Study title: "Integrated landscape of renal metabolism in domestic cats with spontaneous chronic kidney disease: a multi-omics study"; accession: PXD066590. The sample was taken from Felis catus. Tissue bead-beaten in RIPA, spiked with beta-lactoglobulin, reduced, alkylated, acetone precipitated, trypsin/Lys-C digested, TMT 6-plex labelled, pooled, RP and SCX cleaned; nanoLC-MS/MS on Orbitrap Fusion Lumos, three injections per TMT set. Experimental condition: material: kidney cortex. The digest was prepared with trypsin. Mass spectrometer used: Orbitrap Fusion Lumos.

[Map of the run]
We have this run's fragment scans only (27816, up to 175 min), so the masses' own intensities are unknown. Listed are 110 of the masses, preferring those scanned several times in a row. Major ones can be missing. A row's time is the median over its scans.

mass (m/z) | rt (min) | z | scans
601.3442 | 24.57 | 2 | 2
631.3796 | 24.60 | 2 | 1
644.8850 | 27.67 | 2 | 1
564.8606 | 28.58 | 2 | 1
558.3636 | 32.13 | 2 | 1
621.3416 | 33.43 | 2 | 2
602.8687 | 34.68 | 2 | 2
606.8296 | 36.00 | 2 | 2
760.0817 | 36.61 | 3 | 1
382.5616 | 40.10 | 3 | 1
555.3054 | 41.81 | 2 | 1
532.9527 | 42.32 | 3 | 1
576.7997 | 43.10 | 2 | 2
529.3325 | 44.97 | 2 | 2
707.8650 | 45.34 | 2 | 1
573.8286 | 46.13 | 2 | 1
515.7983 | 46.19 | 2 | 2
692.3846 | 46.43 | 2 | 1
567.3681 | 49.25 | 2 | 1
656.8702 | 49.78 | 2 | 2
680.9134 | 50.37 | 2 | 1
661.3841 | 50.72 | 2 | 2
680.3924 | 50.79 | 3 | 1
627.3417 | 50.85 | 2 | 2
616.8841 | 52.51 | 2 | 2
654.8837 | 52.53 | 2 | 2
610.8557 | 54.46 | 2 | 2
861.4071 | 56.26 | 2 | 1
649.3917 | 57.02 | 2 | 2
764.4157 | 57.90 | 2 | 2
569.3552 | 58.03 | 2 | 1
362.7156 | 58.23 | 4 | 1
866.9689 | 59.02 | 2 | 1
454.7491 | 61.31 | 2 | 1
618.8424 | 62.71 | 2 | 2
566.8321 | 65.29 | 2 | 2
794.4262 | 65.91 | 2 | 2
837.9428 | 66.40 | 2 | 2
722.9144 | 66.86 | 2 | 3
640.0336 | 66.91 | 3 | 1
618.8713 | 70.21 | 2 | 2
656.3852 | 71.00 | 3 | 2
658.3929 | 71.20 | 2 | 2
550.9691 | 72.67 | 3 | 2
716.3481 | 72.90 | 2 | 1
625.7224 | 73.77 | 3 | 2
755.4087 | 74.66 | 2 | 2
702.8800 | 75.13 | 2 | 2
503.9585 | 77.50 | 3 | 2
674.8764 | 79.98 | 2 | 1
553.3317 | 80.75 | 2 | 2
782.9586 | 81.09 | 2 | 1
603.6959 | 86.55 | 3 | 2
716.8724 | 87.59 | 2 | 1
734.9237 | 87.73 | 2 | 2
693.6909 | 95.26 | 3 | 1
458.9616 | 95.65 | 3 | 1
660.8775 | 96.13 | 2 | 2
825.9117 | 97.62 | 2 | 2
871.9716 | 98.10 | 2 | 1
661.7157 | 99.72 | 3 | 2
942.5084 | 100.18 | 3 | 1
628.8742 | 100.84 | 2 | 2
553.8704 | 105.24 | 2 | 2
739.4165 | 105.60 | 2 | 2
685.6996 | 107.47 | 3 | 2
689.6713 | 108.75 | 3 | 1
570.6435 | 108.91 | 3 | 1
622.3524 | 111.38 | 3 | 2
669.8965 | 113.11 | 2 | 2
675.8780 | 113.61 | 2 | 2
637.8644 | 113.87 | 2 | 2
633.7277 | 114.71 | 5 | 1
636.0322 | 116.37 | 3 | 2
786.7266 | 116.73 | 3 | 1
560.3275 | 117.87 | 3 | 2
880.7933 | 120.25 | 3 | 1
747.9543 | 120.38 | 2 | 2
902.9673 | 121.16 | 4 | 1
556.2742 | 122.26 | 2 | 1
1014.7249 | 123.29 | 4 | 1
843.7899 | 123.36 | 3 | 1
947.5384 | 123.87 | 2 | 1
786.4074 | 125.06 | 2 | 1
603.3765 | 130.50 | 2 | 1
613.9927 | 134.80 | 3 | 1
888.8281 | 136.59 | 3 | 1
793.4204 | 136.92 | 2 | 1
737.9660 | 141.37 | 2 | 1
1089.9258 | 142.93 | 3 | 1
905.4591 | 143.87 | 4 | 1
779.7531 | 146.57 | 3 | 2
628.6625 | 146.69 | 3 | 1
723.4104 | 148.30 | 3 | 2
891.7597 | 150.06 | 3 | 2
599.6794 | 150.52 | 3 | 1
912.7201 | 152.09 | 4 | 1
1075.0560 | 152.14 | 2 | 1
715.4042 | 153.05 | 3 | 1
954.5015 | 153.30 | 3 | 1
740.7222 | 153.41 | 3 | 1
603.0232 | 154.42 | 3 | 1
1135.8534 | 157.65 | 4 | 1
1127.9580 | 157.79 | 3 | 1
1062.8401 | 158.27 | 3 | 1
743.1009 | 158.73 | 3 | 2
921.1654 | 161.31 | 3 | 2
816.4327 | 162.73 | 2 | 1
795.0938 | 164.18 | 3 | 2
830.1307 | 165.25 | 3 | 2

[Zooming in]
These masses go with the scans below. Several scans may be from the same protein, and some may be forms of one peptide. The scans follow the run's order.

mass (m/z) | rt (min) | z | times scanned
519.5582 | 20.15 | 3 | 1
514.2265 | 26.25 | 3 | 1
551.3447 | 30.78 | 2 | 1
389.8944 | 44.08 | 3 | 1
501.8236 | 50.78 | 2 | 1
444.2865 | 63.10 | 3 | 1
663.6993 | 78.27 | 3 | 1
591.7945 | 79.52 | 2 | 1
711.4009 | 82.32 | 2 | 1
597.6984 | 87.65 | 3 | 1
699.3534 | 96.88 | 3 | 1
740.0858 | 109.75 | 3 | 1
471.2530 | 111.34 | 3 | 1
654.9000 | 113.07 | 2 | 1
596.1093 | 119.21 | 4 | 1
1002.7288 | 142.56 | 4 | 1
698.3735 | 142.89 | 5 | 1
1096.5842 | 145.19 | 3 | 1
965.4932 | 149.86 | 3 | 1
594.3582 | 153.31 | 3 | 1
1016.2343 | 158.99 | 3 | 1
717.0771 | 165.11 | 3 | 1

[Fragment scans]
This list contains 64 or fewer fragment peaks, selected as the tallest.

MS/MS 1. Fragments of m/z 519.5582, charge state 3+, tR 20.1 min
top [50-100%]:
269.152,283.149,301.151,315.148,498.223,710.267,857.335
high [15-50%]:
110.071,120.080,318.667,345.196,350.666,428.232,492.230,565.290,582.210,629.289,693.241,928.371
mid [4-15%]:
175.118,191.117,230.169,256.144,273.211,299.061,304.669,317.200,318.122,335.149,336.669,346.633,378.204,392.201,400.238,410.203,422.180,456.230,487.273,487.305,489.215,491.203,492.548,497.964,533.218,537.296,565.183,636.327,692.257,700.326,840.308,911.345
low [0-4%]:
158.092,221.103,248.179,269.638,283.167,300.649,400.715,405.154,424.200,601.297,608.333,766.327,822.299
Fragment ions:
y1+: 175.118
y2+: 335.149
y3+: 422.180
y4+: 582.210
y5+: 710.267
y6+: 857.335
y7+: 928.371
y8++: 533.218
b1+: 345.196
b2+: 492.230
b3+: 629.289
b3++: 315.148
b4+: 700.326
b4++: 350.666
b5++: 424.200
y1-NH3+: 158.092
y2-NH3+: 318.122
y3-NH3+: 405.154
y4-NH3+: 565.183
y5-H2O+: 692.257
y5-NH3+: 693.241
y5-H2O++: 346.633
y6-NH3+: 840.308
y7-NH3+: 911.345
b2-CH4SO+: 428.232
b3-CH4SO+: 565.290
b4-CH4SO+: 636.327
a1+: 317.200
a3+: 601.297
precursor-CH4SO+++: 498.223
imm(H): 110.071
imm(F): 120.080
cleaved tag: 230.169
What it could be:
  [+229.1629]-DM[+15.9949]HAFQC[+57.0215]SC[+57.0215]R [very strong, 99%]

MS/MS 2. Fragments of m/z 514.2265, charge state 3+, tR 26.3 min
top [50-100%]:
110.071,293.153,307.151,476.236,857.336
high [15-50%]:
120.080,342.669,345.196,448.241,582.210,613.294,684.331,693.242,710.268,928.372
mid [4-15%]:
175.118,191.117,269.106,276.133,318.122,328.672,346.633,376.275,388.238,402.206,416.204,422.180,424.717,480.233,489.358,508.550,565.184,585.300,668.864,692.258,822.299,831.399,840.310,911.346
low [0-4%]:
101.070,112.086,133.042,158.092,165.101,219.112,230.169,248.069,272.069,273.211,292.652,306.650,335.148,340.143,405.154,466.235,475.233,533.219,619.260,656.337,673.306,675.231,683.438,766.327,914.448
Against scan 1, the neutral mass is about 16.00 Da lighter. The peaks in common include that scan's y1+, y2+, y3+, y4+, y5+, y6+, y7+ and y8++. Moved by the same mass, divided by the ion's charge: scan 1's b2+ to 476.236, b3+ to 613.294, b3++ to 307.151, b4+ to 684.331, b4++ to 342.669.
Fragment ions:
y1+: 175.118
y2+: 335.148
y3+: 422.180
y4+: 582.210
y5+: 710.268
y6+: 857.336
y7+: 928.372
y8++: 533.219
b1+: 345.196
b2+: 476.236
b3+: 613.294
b3++: 307.151
b4+: 684.331
b4++: 342.669
b5+: 831.399
b5++: 416.204
b6++: 480.233
y1-NH3+: 158.092
y2-NH3+: 318.122
y3-NH3+: 405.154
y4-NH3+: 565.184
y5-H2O+: 692.258
y5-NH3+: 693.242
y5-H2O++: 346.633
y6-NH3+: 840.310
y7-NH3+: 911.346
a2+: 448.241
a3+: 585.300
a4+: 656.337
precursor-NH3+++: 508.550
int(AF-CO): 191.117
int(AF): 219.112
int(C[+57.0215]S): 248.069
int(MH): 269.106
int(FQ): 276.133
int(MHA): 340.143
imm(Q): 101.070
imm(H): 110.071
imm(R-NH3): 112.086
imm(F): 120.080
imm(C(cam)): 133.042
cleaved tag: 230.169
What it could be:
  [+229.1629]-DMHAFQC[+57.0215]SC[+57.0215]R [very strong, 99%]

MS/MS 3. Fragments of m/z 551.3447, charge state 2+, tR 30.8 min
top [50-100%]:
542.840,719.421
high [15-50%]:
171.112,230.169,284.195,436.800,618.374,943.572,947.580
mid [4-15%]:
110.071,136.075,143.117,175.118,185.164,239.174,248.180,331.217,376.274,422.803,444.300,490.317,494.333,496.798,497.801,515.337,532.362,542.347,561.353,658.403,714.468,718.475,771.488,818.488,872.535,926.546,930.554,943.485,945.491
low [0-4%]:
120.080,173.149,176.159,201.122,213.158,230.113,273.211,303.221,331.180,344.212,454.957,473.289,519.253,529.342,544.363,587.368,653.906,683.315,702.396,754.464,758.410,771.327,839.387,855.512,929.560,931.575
Fragment ions:
y1+: 376.274
y2+: 490.317
y3+: 561.353
y4+: 618.374
y5+: 719.421
y6+: 818.488
y7+: 931.575
b2+: 171.112
b3+: 284.195
y2-NH3+: 473.289
y5-NH3+: 702.396
a2+: 143.117
int(LV-CO): 185.164
int(VT): 201.122
int(LV): 213.158
int(TGA): 230.113
cleaved tag: 230.169
What it could be:
  VALVTGANK[+229.1629] [very strong, 99%]

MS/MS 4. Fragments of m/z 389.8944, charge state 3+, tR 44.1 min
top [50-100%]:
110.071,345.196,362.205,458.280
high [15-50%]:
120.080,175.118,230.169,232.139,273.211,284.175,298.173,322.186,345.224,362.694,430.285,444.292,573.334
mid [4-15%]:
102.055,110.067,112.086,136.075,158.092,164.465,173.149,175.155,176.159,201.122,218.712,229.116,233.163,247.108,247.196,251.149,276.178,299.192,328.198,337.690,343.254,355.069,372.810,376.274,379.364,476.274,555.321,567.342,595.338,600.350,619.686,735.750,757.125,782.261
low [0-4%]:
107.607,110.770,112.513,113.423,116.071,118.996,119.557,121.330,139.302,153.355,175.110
Fragment ions:
y1+: 175.118
y2+: 232.139
y3+: 345.224
y4+: 444.292
y5+: 573.334
b1+: 345.196
b2+: 458.280
b3+: 595.338
b3++: 298.173
b4++: 362.694
y1-NH3+: 158.092
y3-NH3+: 328.198
y5-H2O+: 555.321
a2+: 430.285
a3+: 567.342
int(EV-CO): 201.122
int(EV): 229.116
int(LH): 251.149
imm(E): 102.055
imm(H): 110.071
imm(R-NH3): 112.086
cleaved tag: 230.169
What it could be:
  [+229.1629]-DLHEVLGR [very strong, 99%]

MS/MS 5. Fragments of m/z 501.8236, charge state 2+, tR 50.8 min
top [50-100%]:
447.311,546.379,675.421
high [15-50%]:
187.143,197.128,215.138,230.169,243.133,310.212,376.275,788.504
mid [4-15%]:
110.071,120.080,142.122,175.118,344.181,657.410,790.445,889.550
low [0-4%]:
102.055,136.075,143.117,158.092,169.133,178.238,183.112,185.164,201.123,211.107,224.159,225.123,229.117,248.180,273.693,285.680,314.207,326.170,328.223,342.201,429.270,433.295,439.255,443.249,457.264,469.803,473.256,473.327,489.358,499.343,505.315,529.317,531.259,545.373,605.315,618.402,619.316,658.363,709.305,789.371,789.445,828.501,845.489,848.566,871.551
Fragment ions:
y1+: 376.275
y2+: 447.311
y3+: 546.379
y4+: 675.421
y5+: 788.504
y6+: 889.550
b2+: 215.138
b3+: 328.223
b4+: 457.264
y4-H2O+: 657.410
b2-H2O+: 197.128
b3-H2O+: 310.212
b4-H2O+: 439.255
a2+: 187.143
a4+: 429.270
int(EV-CO): 201.123
int(EV-H2O): 211.107
int(LE-H2O): 225.123
int(EV): 229.117
int(LE): 243.133
int(TLE-H2O): 326.170
int(LEV): 342.201
int(TLE): 344.181
int(TLEV): 443.249
imm(E): 102.055
cleaved tag: 230.169
What it could be:
  ITLEVAK[+229.1629] [very strong, 99%]

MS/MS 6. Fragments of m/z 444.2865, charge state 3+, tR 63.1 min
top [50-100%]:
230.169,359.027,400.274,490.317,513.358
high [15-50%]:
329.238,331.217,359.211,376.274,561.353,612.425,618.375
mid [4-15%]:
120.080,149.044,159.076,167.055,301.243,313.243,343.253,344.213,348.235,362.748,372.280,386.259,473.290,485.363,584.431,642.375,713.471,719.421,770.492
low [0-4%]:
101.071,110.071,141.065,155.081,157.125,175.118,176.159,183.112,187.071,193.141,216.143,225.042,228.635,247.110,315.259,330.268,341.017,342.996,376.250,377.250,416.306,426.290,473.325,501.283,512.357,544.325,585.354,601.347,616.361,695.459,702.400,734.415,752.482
Compared with scan 3, this peptide measures about 229.16 Da heavier. The peaks in common include scan 3's y1+, y2+, y3+, y4+ and y5+. Shifted by that mass: that scan's b2+ to 400.274, b3+ to 513.358.
Fragment ions:
y1+: 376.274
y2+: 490.317
y3+: 561.353
y4+: 618.375
y5+: 719.421
b1+: 329.238
b2+: 400.274
b3+: 513.358
b4+: 612.425
b5+: 713.471
b6+: 770.492
y2-NH3+: 473.290
y3-NH3+: 544.325
y4-NH3+: 601.347
y5-NH3+: 702.400
b5-H2O+: 695.459
b6-H2O+: 752.482
a1+: 301.243
a2+: 372.280
a3+: 485.363
a4+: 584.431
int(TG-H2O): 141.065
int(TG): 159.076
cleaved tag: 230.169
What it could be:
  [+229.1629]-VALVTGANK[+229.1629] [very strong, 99%]

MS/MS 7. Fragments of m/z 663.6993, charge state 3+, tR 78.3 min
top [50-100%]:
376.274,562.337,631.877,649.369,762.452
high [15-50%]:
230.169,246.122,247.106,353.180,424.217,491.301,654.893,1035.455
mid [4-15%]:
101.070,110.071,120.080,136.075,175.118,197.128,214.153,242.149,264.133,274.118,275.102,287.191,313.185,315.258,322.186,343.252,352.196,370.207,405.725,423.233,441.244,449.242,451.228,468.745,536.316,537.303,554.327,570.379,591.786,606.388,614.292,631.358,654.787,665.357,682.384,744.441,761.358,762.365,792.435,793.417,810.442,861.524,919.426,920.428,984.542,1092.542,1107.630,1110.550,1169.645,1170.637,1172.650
Fragment ions:
y1+: 376.274
y2+: 491.301
y3+: 562.337
y4+: 649.369
y5+: 762.452
y6+: 861.524
b2+: 242.149
b3+: 370.207
b4+: 441.244
b5+: 554.327
b6+: 682.384
b7+: 810.442
y4-H2O+: 631.358
y5-H2O+: 744.441
b3-H2O+: 352.196
b3-NH3+: 353.180
b4-H2O+: 423.233
b4-NH3+: 424.217
b5-H2O+: 536.316
b5-NH3+: 537.303
b6-NH3+: 665.357
b7-H2O+: 792.435
b7-NH3+: 793.417
b11-H2O+: 1110.550
a1+: 101.070
a2+: 214.153
int(LQA): 313.185
cleaved tag: 230.169
What it could be:
  QLQALQQSGSSVLSADK[+229.1629] [very strong, 99%]

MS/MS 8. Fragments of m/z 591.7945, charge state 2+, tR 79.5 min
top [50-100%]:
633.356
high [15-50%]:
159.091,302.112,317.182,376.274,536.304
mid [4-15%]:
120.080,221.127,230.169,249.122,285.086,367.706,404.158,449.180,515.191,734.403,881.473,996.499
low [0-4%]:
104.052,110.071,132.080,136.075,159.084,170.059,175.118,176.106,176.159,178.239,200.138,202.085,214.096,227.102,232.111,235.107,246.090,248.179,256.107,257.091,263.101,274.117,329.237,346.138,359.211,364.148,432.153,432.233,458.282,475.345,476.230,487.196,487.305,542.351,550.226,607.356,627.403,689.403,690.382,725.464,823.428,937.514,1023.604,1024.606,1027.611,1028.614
Fragment ions:
y1+: 376.274
y2+: 536.304
y3+: 633.356
y4+: 734.403
y4++: 367.706
y5+: 881.473
y6+: 996.499
b2+: 302.112
b3+: 449.180
b4+: 550.226
y5-H2O++: 432.233
a2+: 274.117
int(FT-CO): 221.127
int(DF-CO): 235.107
int(FT): 249.122
int(DF): 263.101
int(DFT-H2O): 346.138
int(DFT): 364.148
imm(F): 120.080
imm(W): 159.091
cleaved tag: 230.169
What it could be:
  WDFTPC[+57.0215]K[+229.1629] [very strong, 99%]

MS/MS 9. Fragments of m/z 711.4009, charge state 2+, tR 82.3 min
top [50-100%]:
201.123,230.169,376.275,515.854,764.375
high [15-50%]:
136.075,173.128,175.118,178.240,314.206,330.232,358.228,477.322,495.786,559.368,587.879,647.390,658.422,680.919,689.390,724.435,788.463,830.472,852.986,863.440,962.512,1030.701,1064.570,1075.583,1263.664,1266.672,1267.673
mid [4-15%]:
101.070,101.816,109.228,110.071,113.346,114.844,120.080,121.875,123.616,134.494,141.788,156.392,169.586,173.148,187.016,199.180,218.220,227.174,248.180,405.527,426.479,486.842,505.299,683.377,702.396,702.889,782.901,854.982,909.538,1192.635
Fragment ions:
y1+: 175.118
y6+: 658.422
y8+: 830.472
y10+: 1064.570
b1+: 358.228
b2+: 505.299
b5+: 764.375
b6+: 863.440
b7+: 962.512
a1+: 330.232
precursor-H2O++: 702.396
precursor-NH3++: 702.889
int(VLT): 314.206
imm(Q): 101.070
imm(F): 120.080
cleaved tag: 230.169
What it could be:
  [+229.1629]-QFSGDVVLTAR [very strong, 99%]

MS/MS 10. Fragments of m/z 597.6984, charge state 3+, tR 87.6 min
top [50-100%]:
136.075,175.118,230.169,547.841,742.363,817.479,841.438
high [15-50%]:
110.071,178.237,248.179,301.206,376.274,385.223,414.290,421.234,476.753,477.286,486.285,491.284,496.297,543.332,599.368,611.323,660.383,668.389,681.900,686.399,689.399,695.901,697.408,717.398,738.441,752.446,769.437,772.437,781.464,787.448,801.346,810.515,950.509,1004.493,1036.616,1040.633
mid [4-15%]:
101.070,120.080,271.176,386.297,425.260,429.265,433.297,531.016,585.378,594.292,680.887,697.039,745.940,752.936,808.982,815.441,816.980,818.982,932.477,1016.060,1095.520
Fragment ions:
y1+: 175.118
y7+: 810.515
y9++: 547.841
y12++: 689.399
y13++: 745.940
b1+: 301.206
b2+: 414.290
b5+: 697.408
b7++: 491.284
b10++: 660.383
b11++: 695.901
b12++: 752.446
b13++: 808.982
y2-NH3+: 271.176
y12-NH3++: 680.887
a2+: 386.297
imm(Q): 101.070
cleaved tag: 230.169
What it could be:
  [+229.1629]-ALPGEQRPLQALIR [very strong, 99%]
Looks chimeric with: [+229.1629]-AQGLSTYVMDAHIR [z=3] - y3+ 425.260, b2+ 429.265, b3+ 486.285, y4+ 496.297, b4+ 599.368, y5+ 611.323, b5+ 686.399, y6+ 742.363, b6+ 787.448, b7+ 950.509, y8+ 1004.493

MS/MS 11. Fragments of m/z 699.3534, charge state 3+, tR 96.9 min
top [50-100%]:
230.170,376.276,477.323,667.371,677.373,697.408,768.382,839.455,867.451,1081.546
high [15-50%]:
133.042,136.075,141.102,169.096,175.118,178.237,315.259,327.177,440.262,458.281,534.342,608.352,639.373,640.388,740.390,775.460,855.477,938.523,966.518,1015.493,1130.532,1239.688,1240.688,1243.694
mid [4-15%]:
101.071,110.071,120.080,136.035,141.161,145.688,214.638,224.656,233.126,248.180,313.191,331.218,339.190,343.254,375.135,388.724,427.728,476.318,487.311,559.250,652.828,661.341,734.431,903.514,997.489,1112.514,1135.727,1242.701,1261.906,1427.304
Fragment ions:
y1+: 376.276
y2+: 477.323
y3+: 640.388
y4+: 697.408
y6+: 855.477
y8+: 1130.532
b3+: 327.177
b4+: 440.262
b6+: 608.352
b7+: 768.382
b8+: 867.451
b9+: 966.518
b10+: 1081.546
y7-H2O+: 997.489
y8-H2O+: 1112.514
a7+: 740.390
a8+: 839.455
a9+: 938.523
int(PA-CO): 141.102
int(PA): 169.096
int(VDC[+57.0215]): 375.135
imm(C(cam)): 133.042
imm(Y): 136.075
cleaved tag: 230.170
What it could be:
  [+42.0106]-AGRLPAC[+57.0215]VVDC[+57.0215]GTGYTK[+229.1629] [very strong, 99%]

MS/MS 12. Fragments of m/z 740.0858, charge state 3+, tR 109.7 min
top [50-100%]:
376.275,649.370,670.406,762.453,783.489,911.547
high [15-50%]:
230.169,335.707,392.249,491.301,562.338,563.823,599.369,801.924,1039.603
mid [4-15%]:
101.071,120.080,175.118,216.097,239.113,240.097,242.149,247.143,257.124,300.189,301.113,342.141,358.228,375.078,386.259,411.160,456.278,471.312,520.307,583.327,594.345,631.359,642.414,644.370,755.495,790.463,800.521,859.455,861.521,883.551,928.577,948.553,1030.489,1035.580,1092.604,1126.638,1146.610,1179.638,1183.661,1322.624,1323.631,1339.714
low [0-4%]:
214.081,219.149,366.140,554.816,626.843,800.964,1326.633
Against scan 7, the neutral mass is about 229.16 Da heavier. The peaks in common include scan 7's y1+, y2+, y3+, y4+, y5+ and y6+. Moved by the same mass: scan 7's b2+ to 471.312, b3+ to 599.369, b4+ to 670.406, b5+ to 783.489, b6+ to 911.547.
Fragment ions:
y1+: 376.275
y2+: 491.301
y3+: 562.338
y4+: 649.370
y5+: 762.453
y6+: 861.521
y7+: 948.553
y8+: 1035.580
y9+: 1092.604
y10+: 1179.638
b1+: 358.228
b2+: 471.312
b3+: 599.369
b4+: 670.406
b5+: 783.489
b6+: 911.547
b7+: 1039.603
b8+: 1126.638
b9+: 1183.661
y4-H2O+: 631.359
y14-NH3++: 801.924
b11-H2O+: 1339.714
a4+: 642.414
a5+: 755.495
a6+: 883.551
int(QS): 216.097
int(LQ): 242.149
int(QQ): 257.124
int(SVL): 300.189
imm(Q): 101.071
cleaved tag: 230.169
What it could be:
  [+229.1629]-QLQALQQSGSSVLSADK[+229.1629] [very strong, 99%]

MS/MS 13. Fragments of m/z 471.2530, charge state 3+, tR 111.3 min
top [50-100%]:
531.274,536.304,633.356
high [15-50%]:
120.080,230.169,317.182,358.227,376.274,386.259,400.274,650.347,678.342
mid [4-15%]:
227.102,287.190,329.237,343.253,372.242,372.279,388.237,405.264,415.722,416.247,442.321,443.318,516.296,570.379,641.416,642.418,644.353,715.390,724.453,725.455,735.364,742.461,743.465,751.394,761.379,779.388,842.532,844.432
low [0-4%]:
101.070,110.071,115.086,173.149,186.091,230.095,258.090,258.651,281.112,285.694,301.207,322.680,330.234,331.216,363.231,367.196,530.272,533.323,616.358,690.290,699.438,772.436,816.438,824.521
Compared with scan 8, this peptide measures about 229.16 Da heavier. Shared peaks include that scan's y1+, y2+ and y3+. Moved by the same mass: that scan's b2+ to 531.274, b3+ to 678.342, b4+ to 779.388.
Fragment ions:
y1+: 376.274
y2+: 536.304
y3+: 633.356
y3++: 317.182
b1+: 416.247
b2+: 531.274
b3+: 678.342
b4+: 779.388
b4-H2O+: 761.379
a3+: 650.347
a4+: 751.394
int(PC[+57.0215]-CO): 230.095
int(PC[+57.0215]): 258.090
imm(F): 120.080
cleaved tag: 230.169
What it could be:
  [+229.1629]-WDFTPC[+57.0215]K[+229.1629] [very strong, 98%]

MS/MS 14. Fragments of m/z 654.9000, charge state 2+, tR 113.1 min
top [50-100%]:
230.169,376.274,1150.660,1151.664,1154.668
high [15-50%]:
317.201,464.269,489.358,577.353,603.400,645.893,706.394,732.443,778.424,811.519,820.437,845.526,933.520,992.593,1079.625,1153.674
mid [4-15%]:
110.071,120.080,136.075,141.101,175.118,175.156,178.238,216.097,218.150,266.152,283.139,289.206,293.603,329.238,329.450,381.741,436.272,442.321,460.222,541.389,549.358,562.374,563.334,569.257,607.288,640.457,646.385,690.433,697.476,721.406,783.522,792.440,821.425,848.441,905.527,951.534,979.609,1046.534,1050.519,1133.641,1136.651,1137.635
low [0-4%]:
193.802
Fragment ions:
y1+: 376.274
y2+: 489.358
y3+: 603.400
y4+: 732.443
y5+: 845.526
y6+: 992.593
b1+: 317.201
b2+: 464.269
b3+: 577.353
b4+: 706.394
b5+: 820.437
b6+: 933.520
a1+: 289.206
a2+: 436.272
a3+: 549.358
a5+: 792.440
a6+: 905.527
precursor-H2O++: 645.893
precursor-NH3++: 646.385
imm(F): 120.080
cleaved tag: 230.169
What it could be:
  [+229.1629]-SFLENLK[+229.1629] [very strong, 99%]

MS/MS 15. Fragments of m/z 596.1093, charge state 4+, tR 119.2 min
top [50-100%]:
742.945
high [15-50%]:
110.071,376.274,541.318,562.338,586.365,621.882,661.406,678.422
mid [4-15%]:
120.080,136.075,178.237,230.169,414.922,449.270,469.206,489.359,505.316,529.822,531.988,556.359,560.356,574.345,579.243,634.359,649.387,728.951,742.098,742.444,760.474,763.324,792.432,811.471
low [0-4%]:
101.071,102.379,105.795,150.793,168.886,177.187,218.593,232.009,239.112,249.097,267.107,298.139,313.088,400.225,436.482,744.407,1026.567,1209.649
Fragment ions:
y1+: 376.274
y2+: 505.316
y3+: 562.338
y4+: 661.406
y5+: 760.474
y6++: 449.270
y7+: 1026.567
b5++: 529.822
b6++: 586.365
b7++: 621.882
b8++: 678.422
b9++: 742.945
b10++: 811.471
b10+++: 541.318
b11+++: 574.345
int(EH-CO): 239.112
int(EH-H2O): 249.097
int(EH): 267.107
int(K[+229.1629]PWT): 742.444
imm(H): 110.071
cleaved tag: 230.169
What it could be:
  [+229.1629]-SK[+229.1629]PWTLALEHVVGEK[+229.1629] [very strong, 99%]

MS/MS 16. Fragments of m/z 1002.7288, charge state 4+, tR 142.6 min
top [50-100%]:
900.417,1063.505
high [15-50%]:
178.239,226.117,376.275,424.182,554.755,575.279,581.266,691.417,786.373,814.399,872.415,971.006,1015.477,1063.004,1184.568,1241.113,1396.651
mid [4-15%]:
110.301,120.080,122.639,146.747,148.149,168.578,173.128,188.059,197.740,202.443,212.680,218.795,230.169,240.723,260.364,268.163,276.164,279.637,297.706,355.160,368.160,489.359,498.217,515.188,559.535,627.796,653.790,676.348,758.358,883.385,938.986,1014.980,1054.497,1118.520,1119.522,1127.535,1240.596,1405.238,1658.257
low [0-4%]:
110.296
Fragment ions:
y4+: 581.266
y10++: 758.358
y12++: 872.415
y15++: 1014.980
y16++: 1063.505
y18++: 1184.568
y19++: 1241.113
b3+: 575.279
b5+: 786.373
b6+: 900.417
y16-H2O++: 1054.497
y17-NH3++: 1119.522
b6-NH3+: 883.385
int(PQE): 355.160
cleaved tag: 230.169
y15++ M+1: 1015.477
What it could be:
  [+229.1629]-AC[+57.0215]NPNNPQEC[+57.0215]LLLEPGLDDIMEN[+0.9840]SK[+229.1629]DYNER [moderate, 70%]

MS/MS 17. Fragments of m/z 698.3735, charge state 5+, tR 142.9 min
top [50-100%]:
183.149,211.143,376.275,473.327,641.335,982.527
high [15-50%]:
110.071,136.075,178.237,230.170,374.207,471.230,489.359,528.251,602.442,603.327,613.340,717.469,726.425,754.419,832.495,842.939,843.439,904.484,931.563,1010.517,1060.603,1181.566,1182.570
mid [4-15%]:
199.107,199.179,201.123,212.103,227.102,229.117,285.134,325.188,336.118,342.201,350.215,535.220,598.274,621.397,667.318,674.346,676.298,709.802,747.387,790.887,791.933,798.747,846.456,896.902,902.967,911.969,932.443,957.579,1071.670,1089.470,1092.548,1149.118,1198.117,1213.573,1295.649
Fragment ions:
y1+: 376.275
y2+: 489.359
y3+: 602.442
y4+: 717.469
y5+: 832.495
y6+: 931.563
y7+: 1060.603
y12++: 842.939
y15++: 1010.517
b4+: 471.230
b5+: 528.251
b6+: 641.335
b7+: 754.419
b9+: 982.527
a6+: 613.340
a7+: 726.425
int(LP-CO): 183.149
int(PT): 199.107
int(LD-CO): 201.123
int(LP): 211.143
int(LD): 229.117
int(FH): 285.134
int(ILD): 342.201
int(PLY): 374.207
int(PTHPQD): 676.298
imm(H): 110.071
imm(Y): 136.075
cleaved tag: 230.170
y12++ M+1: 843.439
What it could be:
  RAQDGIILDLPLYPTHPQDFHEVDDLIK[+229.1629] [very strong, 99%]

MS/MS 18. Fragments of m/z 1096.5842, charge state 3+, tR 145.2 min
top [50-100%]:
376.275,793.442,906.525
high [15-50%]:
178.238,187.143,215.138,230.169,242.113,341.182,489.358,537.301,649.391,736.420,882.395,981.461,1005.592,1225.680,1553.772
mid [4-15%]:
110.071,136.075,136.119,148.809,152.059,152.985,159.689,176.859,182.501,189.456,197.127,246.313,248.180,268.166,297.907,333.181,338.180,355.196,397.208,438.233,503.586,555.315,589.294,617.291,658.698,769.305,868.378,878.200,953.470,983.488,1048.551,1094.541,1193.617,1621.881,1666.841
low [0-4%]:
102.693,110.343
Fragment ions:
y1+: 376.275
y2+: 489.358
y3+: 649.391
y4+: 736.420
y5+: 793.442
y6+: 906.525
y7+: 1005.592
y9+: 1225.680
y13+: 1621.881
b2+: 215.138
b16+: 1553.772
b17+: 1666.841
b2-H2O+: 197.127
b4-H2O+: 355.196
b6-H2O+: 555.315
a2+: 187.143
int(PVA): 268.166
int(VTH): 338.180
int(PVAE): 397.208
int(PVAEGY): 617.291
imm(H): 110.071
imm(Y): 136.075
cleaved tag: 230.169
What it could be:
  TLTGTVIDSGDGVTHVIPVAEGYVIGSC[+57.0215]IK[+229.1629] [strong, 90%]

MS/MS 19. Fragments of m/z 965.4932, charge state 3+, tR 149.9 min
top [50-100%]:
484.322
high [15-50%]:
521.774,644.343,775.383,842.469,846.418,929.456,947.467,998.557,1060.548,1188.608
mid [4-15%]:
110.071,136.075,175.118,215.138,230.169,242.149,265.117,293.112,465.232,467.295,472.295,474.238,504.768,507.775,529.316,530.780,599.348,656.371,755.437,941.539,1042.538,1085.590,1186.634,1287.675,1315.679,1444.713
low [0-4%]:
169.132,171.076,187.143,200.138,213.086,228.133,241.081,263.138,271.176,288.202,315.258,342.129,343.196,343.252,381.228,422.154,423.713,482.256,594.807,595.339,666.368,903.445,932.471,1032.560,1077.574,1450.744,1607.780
Fragment ions:
y1+: 175.118
y2+: 288.202
y4+: 484.322
y5+: 599.348
y6+: 656.371
y7+: 755.437
y8+: 842.469
y9+: 941.539
y10+: 998.557
y11+: 1085.590
y12+: 1186.634
y13+: 1315.679
y14+: 1444.713
y15+: 1607.780
b1+: 343.252
b2+: 472.295
b3+: 529.316
b4+: 644.343
b5+: 775.383
b6+: 846.418
b7+: 947.467
b8+: 1060.548
b9+: 1188.608
b10+: 1287.675
b11+: 1450.744
y2-NH3+: 271.176
y4-NH3+: 467.295
b7-H2O+: 929.456
b8-H2O+: 1042.538
a1+: 315.258
a8+: 1032.560
int(TI-CO): 187.143
int(QV-CO): 200.138
int(DP): 213.086
int(TI): 215.138
int(QV): 228.133
int(IQ): 242.149
int(VY): 263.138
int(YE-CO): 265.117
int(YE): 293.112
int(TIQ): 343.196
int(YEE): 422.154
imm(Y): 136.075
cleaved tag: 230.169
What it could be:
  [+229.1629]-LEGDMATIQVYEETSGVSVGDPVLR [very strong, 99%]

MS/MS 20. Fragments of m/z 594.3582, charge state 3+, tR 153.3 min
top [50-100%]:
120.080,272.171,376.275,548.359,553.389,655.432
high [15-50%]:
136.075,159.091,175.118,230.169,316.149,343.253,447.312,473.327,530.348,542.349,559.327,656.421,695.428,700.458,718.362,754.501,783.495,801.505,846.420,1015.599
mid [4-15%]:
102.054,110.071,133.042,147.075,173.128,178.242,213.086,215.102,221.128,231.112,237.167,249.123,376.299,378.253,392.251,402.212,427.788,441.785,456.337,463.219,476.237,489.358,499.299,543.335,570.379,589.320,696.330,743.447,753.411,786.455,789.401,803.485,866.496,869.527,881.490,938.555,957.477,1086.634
Fragment ions:
y1+: 376.275
y2+: 447.312
y3+: 548.359
y4+: 695.428
y6+: 881.490
b1+: 343.253
b3+: 553.389
b4+: 700.458
b5+: 801.505
b7+: 1015.599
b8+: 1086.634
y3-H2O+: 530.348
b5-H2O+: 783.495
int(VD): 215.102
int(FT-CO): 221.128
int(FT-H2O): 231.112
int(FT): 249.123
int(TVD): 316.149
int(FTVD): 463.219
imm(F): 120.080
cleaved tag: 230.169
What it could be:
  [+229.1629]-LPIFTVDAFTAK[+229.1629] [very strong, 99%]

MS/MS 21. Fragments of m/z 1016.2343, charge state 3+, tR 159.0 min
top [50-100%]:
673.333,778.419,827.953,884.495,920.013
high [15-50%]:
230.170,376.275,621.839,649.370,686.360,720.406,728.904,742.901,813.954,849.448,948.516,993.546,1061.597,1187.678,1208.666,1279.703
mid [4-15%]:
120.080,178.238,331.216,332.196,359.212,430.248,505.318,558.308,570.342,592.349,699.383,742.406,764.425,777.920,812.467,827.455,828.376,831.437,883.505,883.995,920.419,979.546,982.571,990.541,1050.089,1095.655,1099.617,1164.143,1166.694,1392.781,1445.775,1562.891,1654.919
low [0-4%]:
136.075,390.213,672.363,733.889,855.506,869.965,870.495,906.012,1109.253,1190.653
Fragment ions:
y1+: 376.275
y2+: 505.318
y3+: 592.349
y4+: 649.370
y5+: 720.406
y6+: 849.448
y7+: 948.516
y8+: 1061.597
y9+: 1208.666
y10+: 1279.703
y11+: 1392.781
y13+: 1562.891
y18++: 1187.678
b1+: 359.212
b2+: 430.248
b3+: 558.308
b4+: 673.333
b7++: 621.839
b8++: 686.360
b9++: 742.901
b10++: 778.419
b11++: 827.953
b12++: 884.495
b13++: 920.013
b14++: 993.546
b15++: 1050.089
b16++: 1099.617
b17++: 1164.143
y6-H2O+: 831.437
y9-H2O+: 1190.653
b9-H2O++: 733.889
a1+: 331.216
int(LAF): 332.196
int(DPK[+229.1629]): 570.342
int(PK[+229.1629]DE): 699.383
int(PK[+229.1629]DEI): 812.467
int(PK[+229.1629]DEIA): 883.505
imm(F): 120.080
cleaved tag: 230.170
What it could be:
  [+229.1629]-EAQDPK[+229.1629]DEIAVLAFLVEAGSEK[+229.1629] [very strong, 99%]

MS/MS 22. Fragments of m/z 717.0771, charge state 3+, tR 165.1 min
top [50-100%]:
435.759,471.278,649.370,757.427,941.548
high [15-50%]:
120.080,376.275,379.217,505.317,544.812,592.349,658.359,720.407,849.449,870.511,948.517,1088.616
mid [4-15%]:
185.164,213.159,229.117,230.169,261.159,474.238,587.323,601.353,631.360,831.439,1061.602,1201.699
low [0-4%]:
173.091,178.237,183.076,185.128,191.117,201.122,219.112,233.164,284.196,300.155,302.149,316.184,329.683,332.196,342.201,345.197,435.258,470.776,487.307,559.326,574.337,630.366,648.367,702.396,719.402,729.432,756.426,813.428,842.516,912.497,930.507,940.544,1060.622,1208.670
Compared with scan 21, the neutral mass is about 897.47 Da lighter. Shared peaks include that scan's y2+, y3+, y4+, y5+, y6+, y7+, y8+ and y9+.
Fragment ions:
y1+: 376.275
y2+: 505.317
y3+: 592.349
y4+: 649.370
y5+: 720.407
y6+: 849.449
y7+: 948.517
y8+: 1061.602
y9+: 1208.670
b1+: 345.197
b2+: 474.238
b3+: 587.323
b4+: 658.359
b5+: 757.427
b6+: 870.511
b7+: 941.548
b8+: 1088.616
b9+: 1201.699
y2-H2O+: 487.307
y3-H2O+: 574.337
y4-H2O+: 631.360
y4-H2O++: 316.184
y5-H2O+: 702.396
y6-H2O+: 831.439
y7-H2O+: 930.507
a3+: 559.326
a4+: 630.366
a5+: 729.432
a6+: 842.516
a8+: 1060.622
int(IA): 185.128
int(VL-CO): 185.164
int(AF-CO): 191.117
int(VE-CO): 201.122
int(VL): 213.159
int(AF): 219.112
int(VE): 229.117
int(FL-CO): 233.164
int(FL): 261.159
int(IAV): 284.196
int(VEA): 300.155
int(LAF): 332.196
int(LVE): 342.201
imm(F): 120.080
cleaved tag: 230.169
What it could be:
  [+229.1629]-DEIAVLAFLVEAGSEK[+229.1629] [very strong, 99%]

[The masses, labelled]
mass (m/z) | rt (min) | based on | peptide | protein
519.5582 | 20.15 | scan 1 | [+229.1629]-DM[+15.9949]HAFQC[+57.0215]SC[+57.0215]R | PBLD
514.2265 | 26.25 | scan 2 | [+229.1629]-DMHAFQC[+57.0215]SC[+57.0215]R | PBLD
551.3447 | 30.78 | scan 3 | VALVTGANK[+229.1629] | CBR3
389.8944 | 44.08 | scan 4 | [+229.1629]-DLHEVLGR | IGFBP1
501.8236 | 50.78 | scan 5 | ITLEVAK[+229.1629] | ATP6V1A
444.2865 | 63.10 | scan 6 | [+229.1629]-VALVTGANK[+229.1629] | CBR3
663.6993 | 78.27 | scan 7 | QLQALQQSGSSVLSADK[+229.1629] | ACE2
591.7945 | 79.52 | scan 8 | WDFTPC[+57.0215]K[+229.1629] | ATP6V1A
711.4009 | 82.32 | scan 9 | [+229.1629]-QFSGDVVLTAR | CBR3
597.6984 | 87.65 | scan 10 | [+229.1629]-ALPGEQRPLQALIR | IGFBP1
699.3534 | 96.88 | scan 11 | [+42.0106]-AGRLPAC[+57.0215]VVDC[+57.0215]GTGYTK[+229.1629] | ACTR3
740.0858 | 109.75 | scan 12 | [+229.1629]-QLQALQQSGSSVLSADK[+229.1629] | ACE2
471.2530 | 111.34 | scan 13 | [+229.1629]-WDFTPC[+57.0215]K[+229.1629] | ATP6V1A
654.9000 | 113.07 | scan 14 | [+229.1629]-SFLENLK[+229.1629] | PBLD
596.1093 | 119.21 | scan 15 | [+229.1629]-SK[+229.1629]PWTLALEHVVGEK[+229.1629] | ACE2
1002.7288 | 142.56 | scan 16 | [+229.1629]-AC[+57.0215]NPNNPQEC[+57.0215]LLLEPGLDDIMEN[+0.9840]SK[+229.1629]DYNER (uncertain) | ACE2, if the peptide is right
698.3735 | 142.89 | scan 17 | RAQDGIILDLPLYPTHPQDFHEVDDLIK[+229.1629] | PBLD
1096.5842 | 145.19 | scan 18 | TLTGTVIDSGDGVTHVIPVAEGYVIGSC[+57.0215]IK[+229.1629] | ACTR3
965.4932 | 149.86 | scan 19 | [+229.1629]-LEGDMATIQVYEETSGVSVGDPVLR | ATP6V1A
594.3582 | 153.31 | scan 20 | [+229.1629]-LPIFTVDAFTAK[+229.1629] | PBLD
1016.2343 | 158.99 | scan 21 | [+229.1629]-EAQDPK[+229.1629]DEIAVLAFLVEAGSEK[+229.1629] | CA4
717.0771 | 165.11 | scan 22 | [+229.1629]-DEIAVLAFLVEAGSEK[+229.1629] | CA4

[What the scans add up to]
- Scans 1, 2, 14, 17 and 20: 4 peptides of Phenazine biosynthesis like protein domain containing (PBLD, A0ABI7ZBV2). These scans cover residues 3-14, 114-141, 172-178 and 249-258 of its 288 residues.
- Scans 3, 6 and 9: 2 peptides of Carbonyl reductase (NADPH) (CBR3, A0ABI8AHP1). These scans cover residues 7-15 and 28-38 of its 277 residues.
- Scans 4 and 10: 2 peptides of Insulin-like growth factor-binding protein 1 (IGFBP1, A0ABI7X2I0). These scans cover residues 88-101 and 170-177 of its 247 residues.
- Scans 5, 8, 13 and 19: 3 peptides of V-type proton ATPase catalytic subunit A (ATP6V1A, A0ABI7XGE4). These scans cover residues 58-82, 134-140 and 508-514 of its 618 residues.
- Scans 7, 12 and 15: 2 peptides of Angiotensin-converting enzyme 2 (ACE2, Q56H28). These scans cover residues 96-112 and 563-577 of its 805 residues. Scan 16 may belong here too.
- Scans 11 and 18: 2 peptides of Actin related protein 3 (ACTR3, A0ABI7YWM1). These scans cover residues 2-18 and 162-191 of its 437 residues.
- Scans 21 and 22: 2 peptides of Carbonic anhydrase (CA4, A0ABI7XS31). These scans cover residues 155-176 of its 313 residues.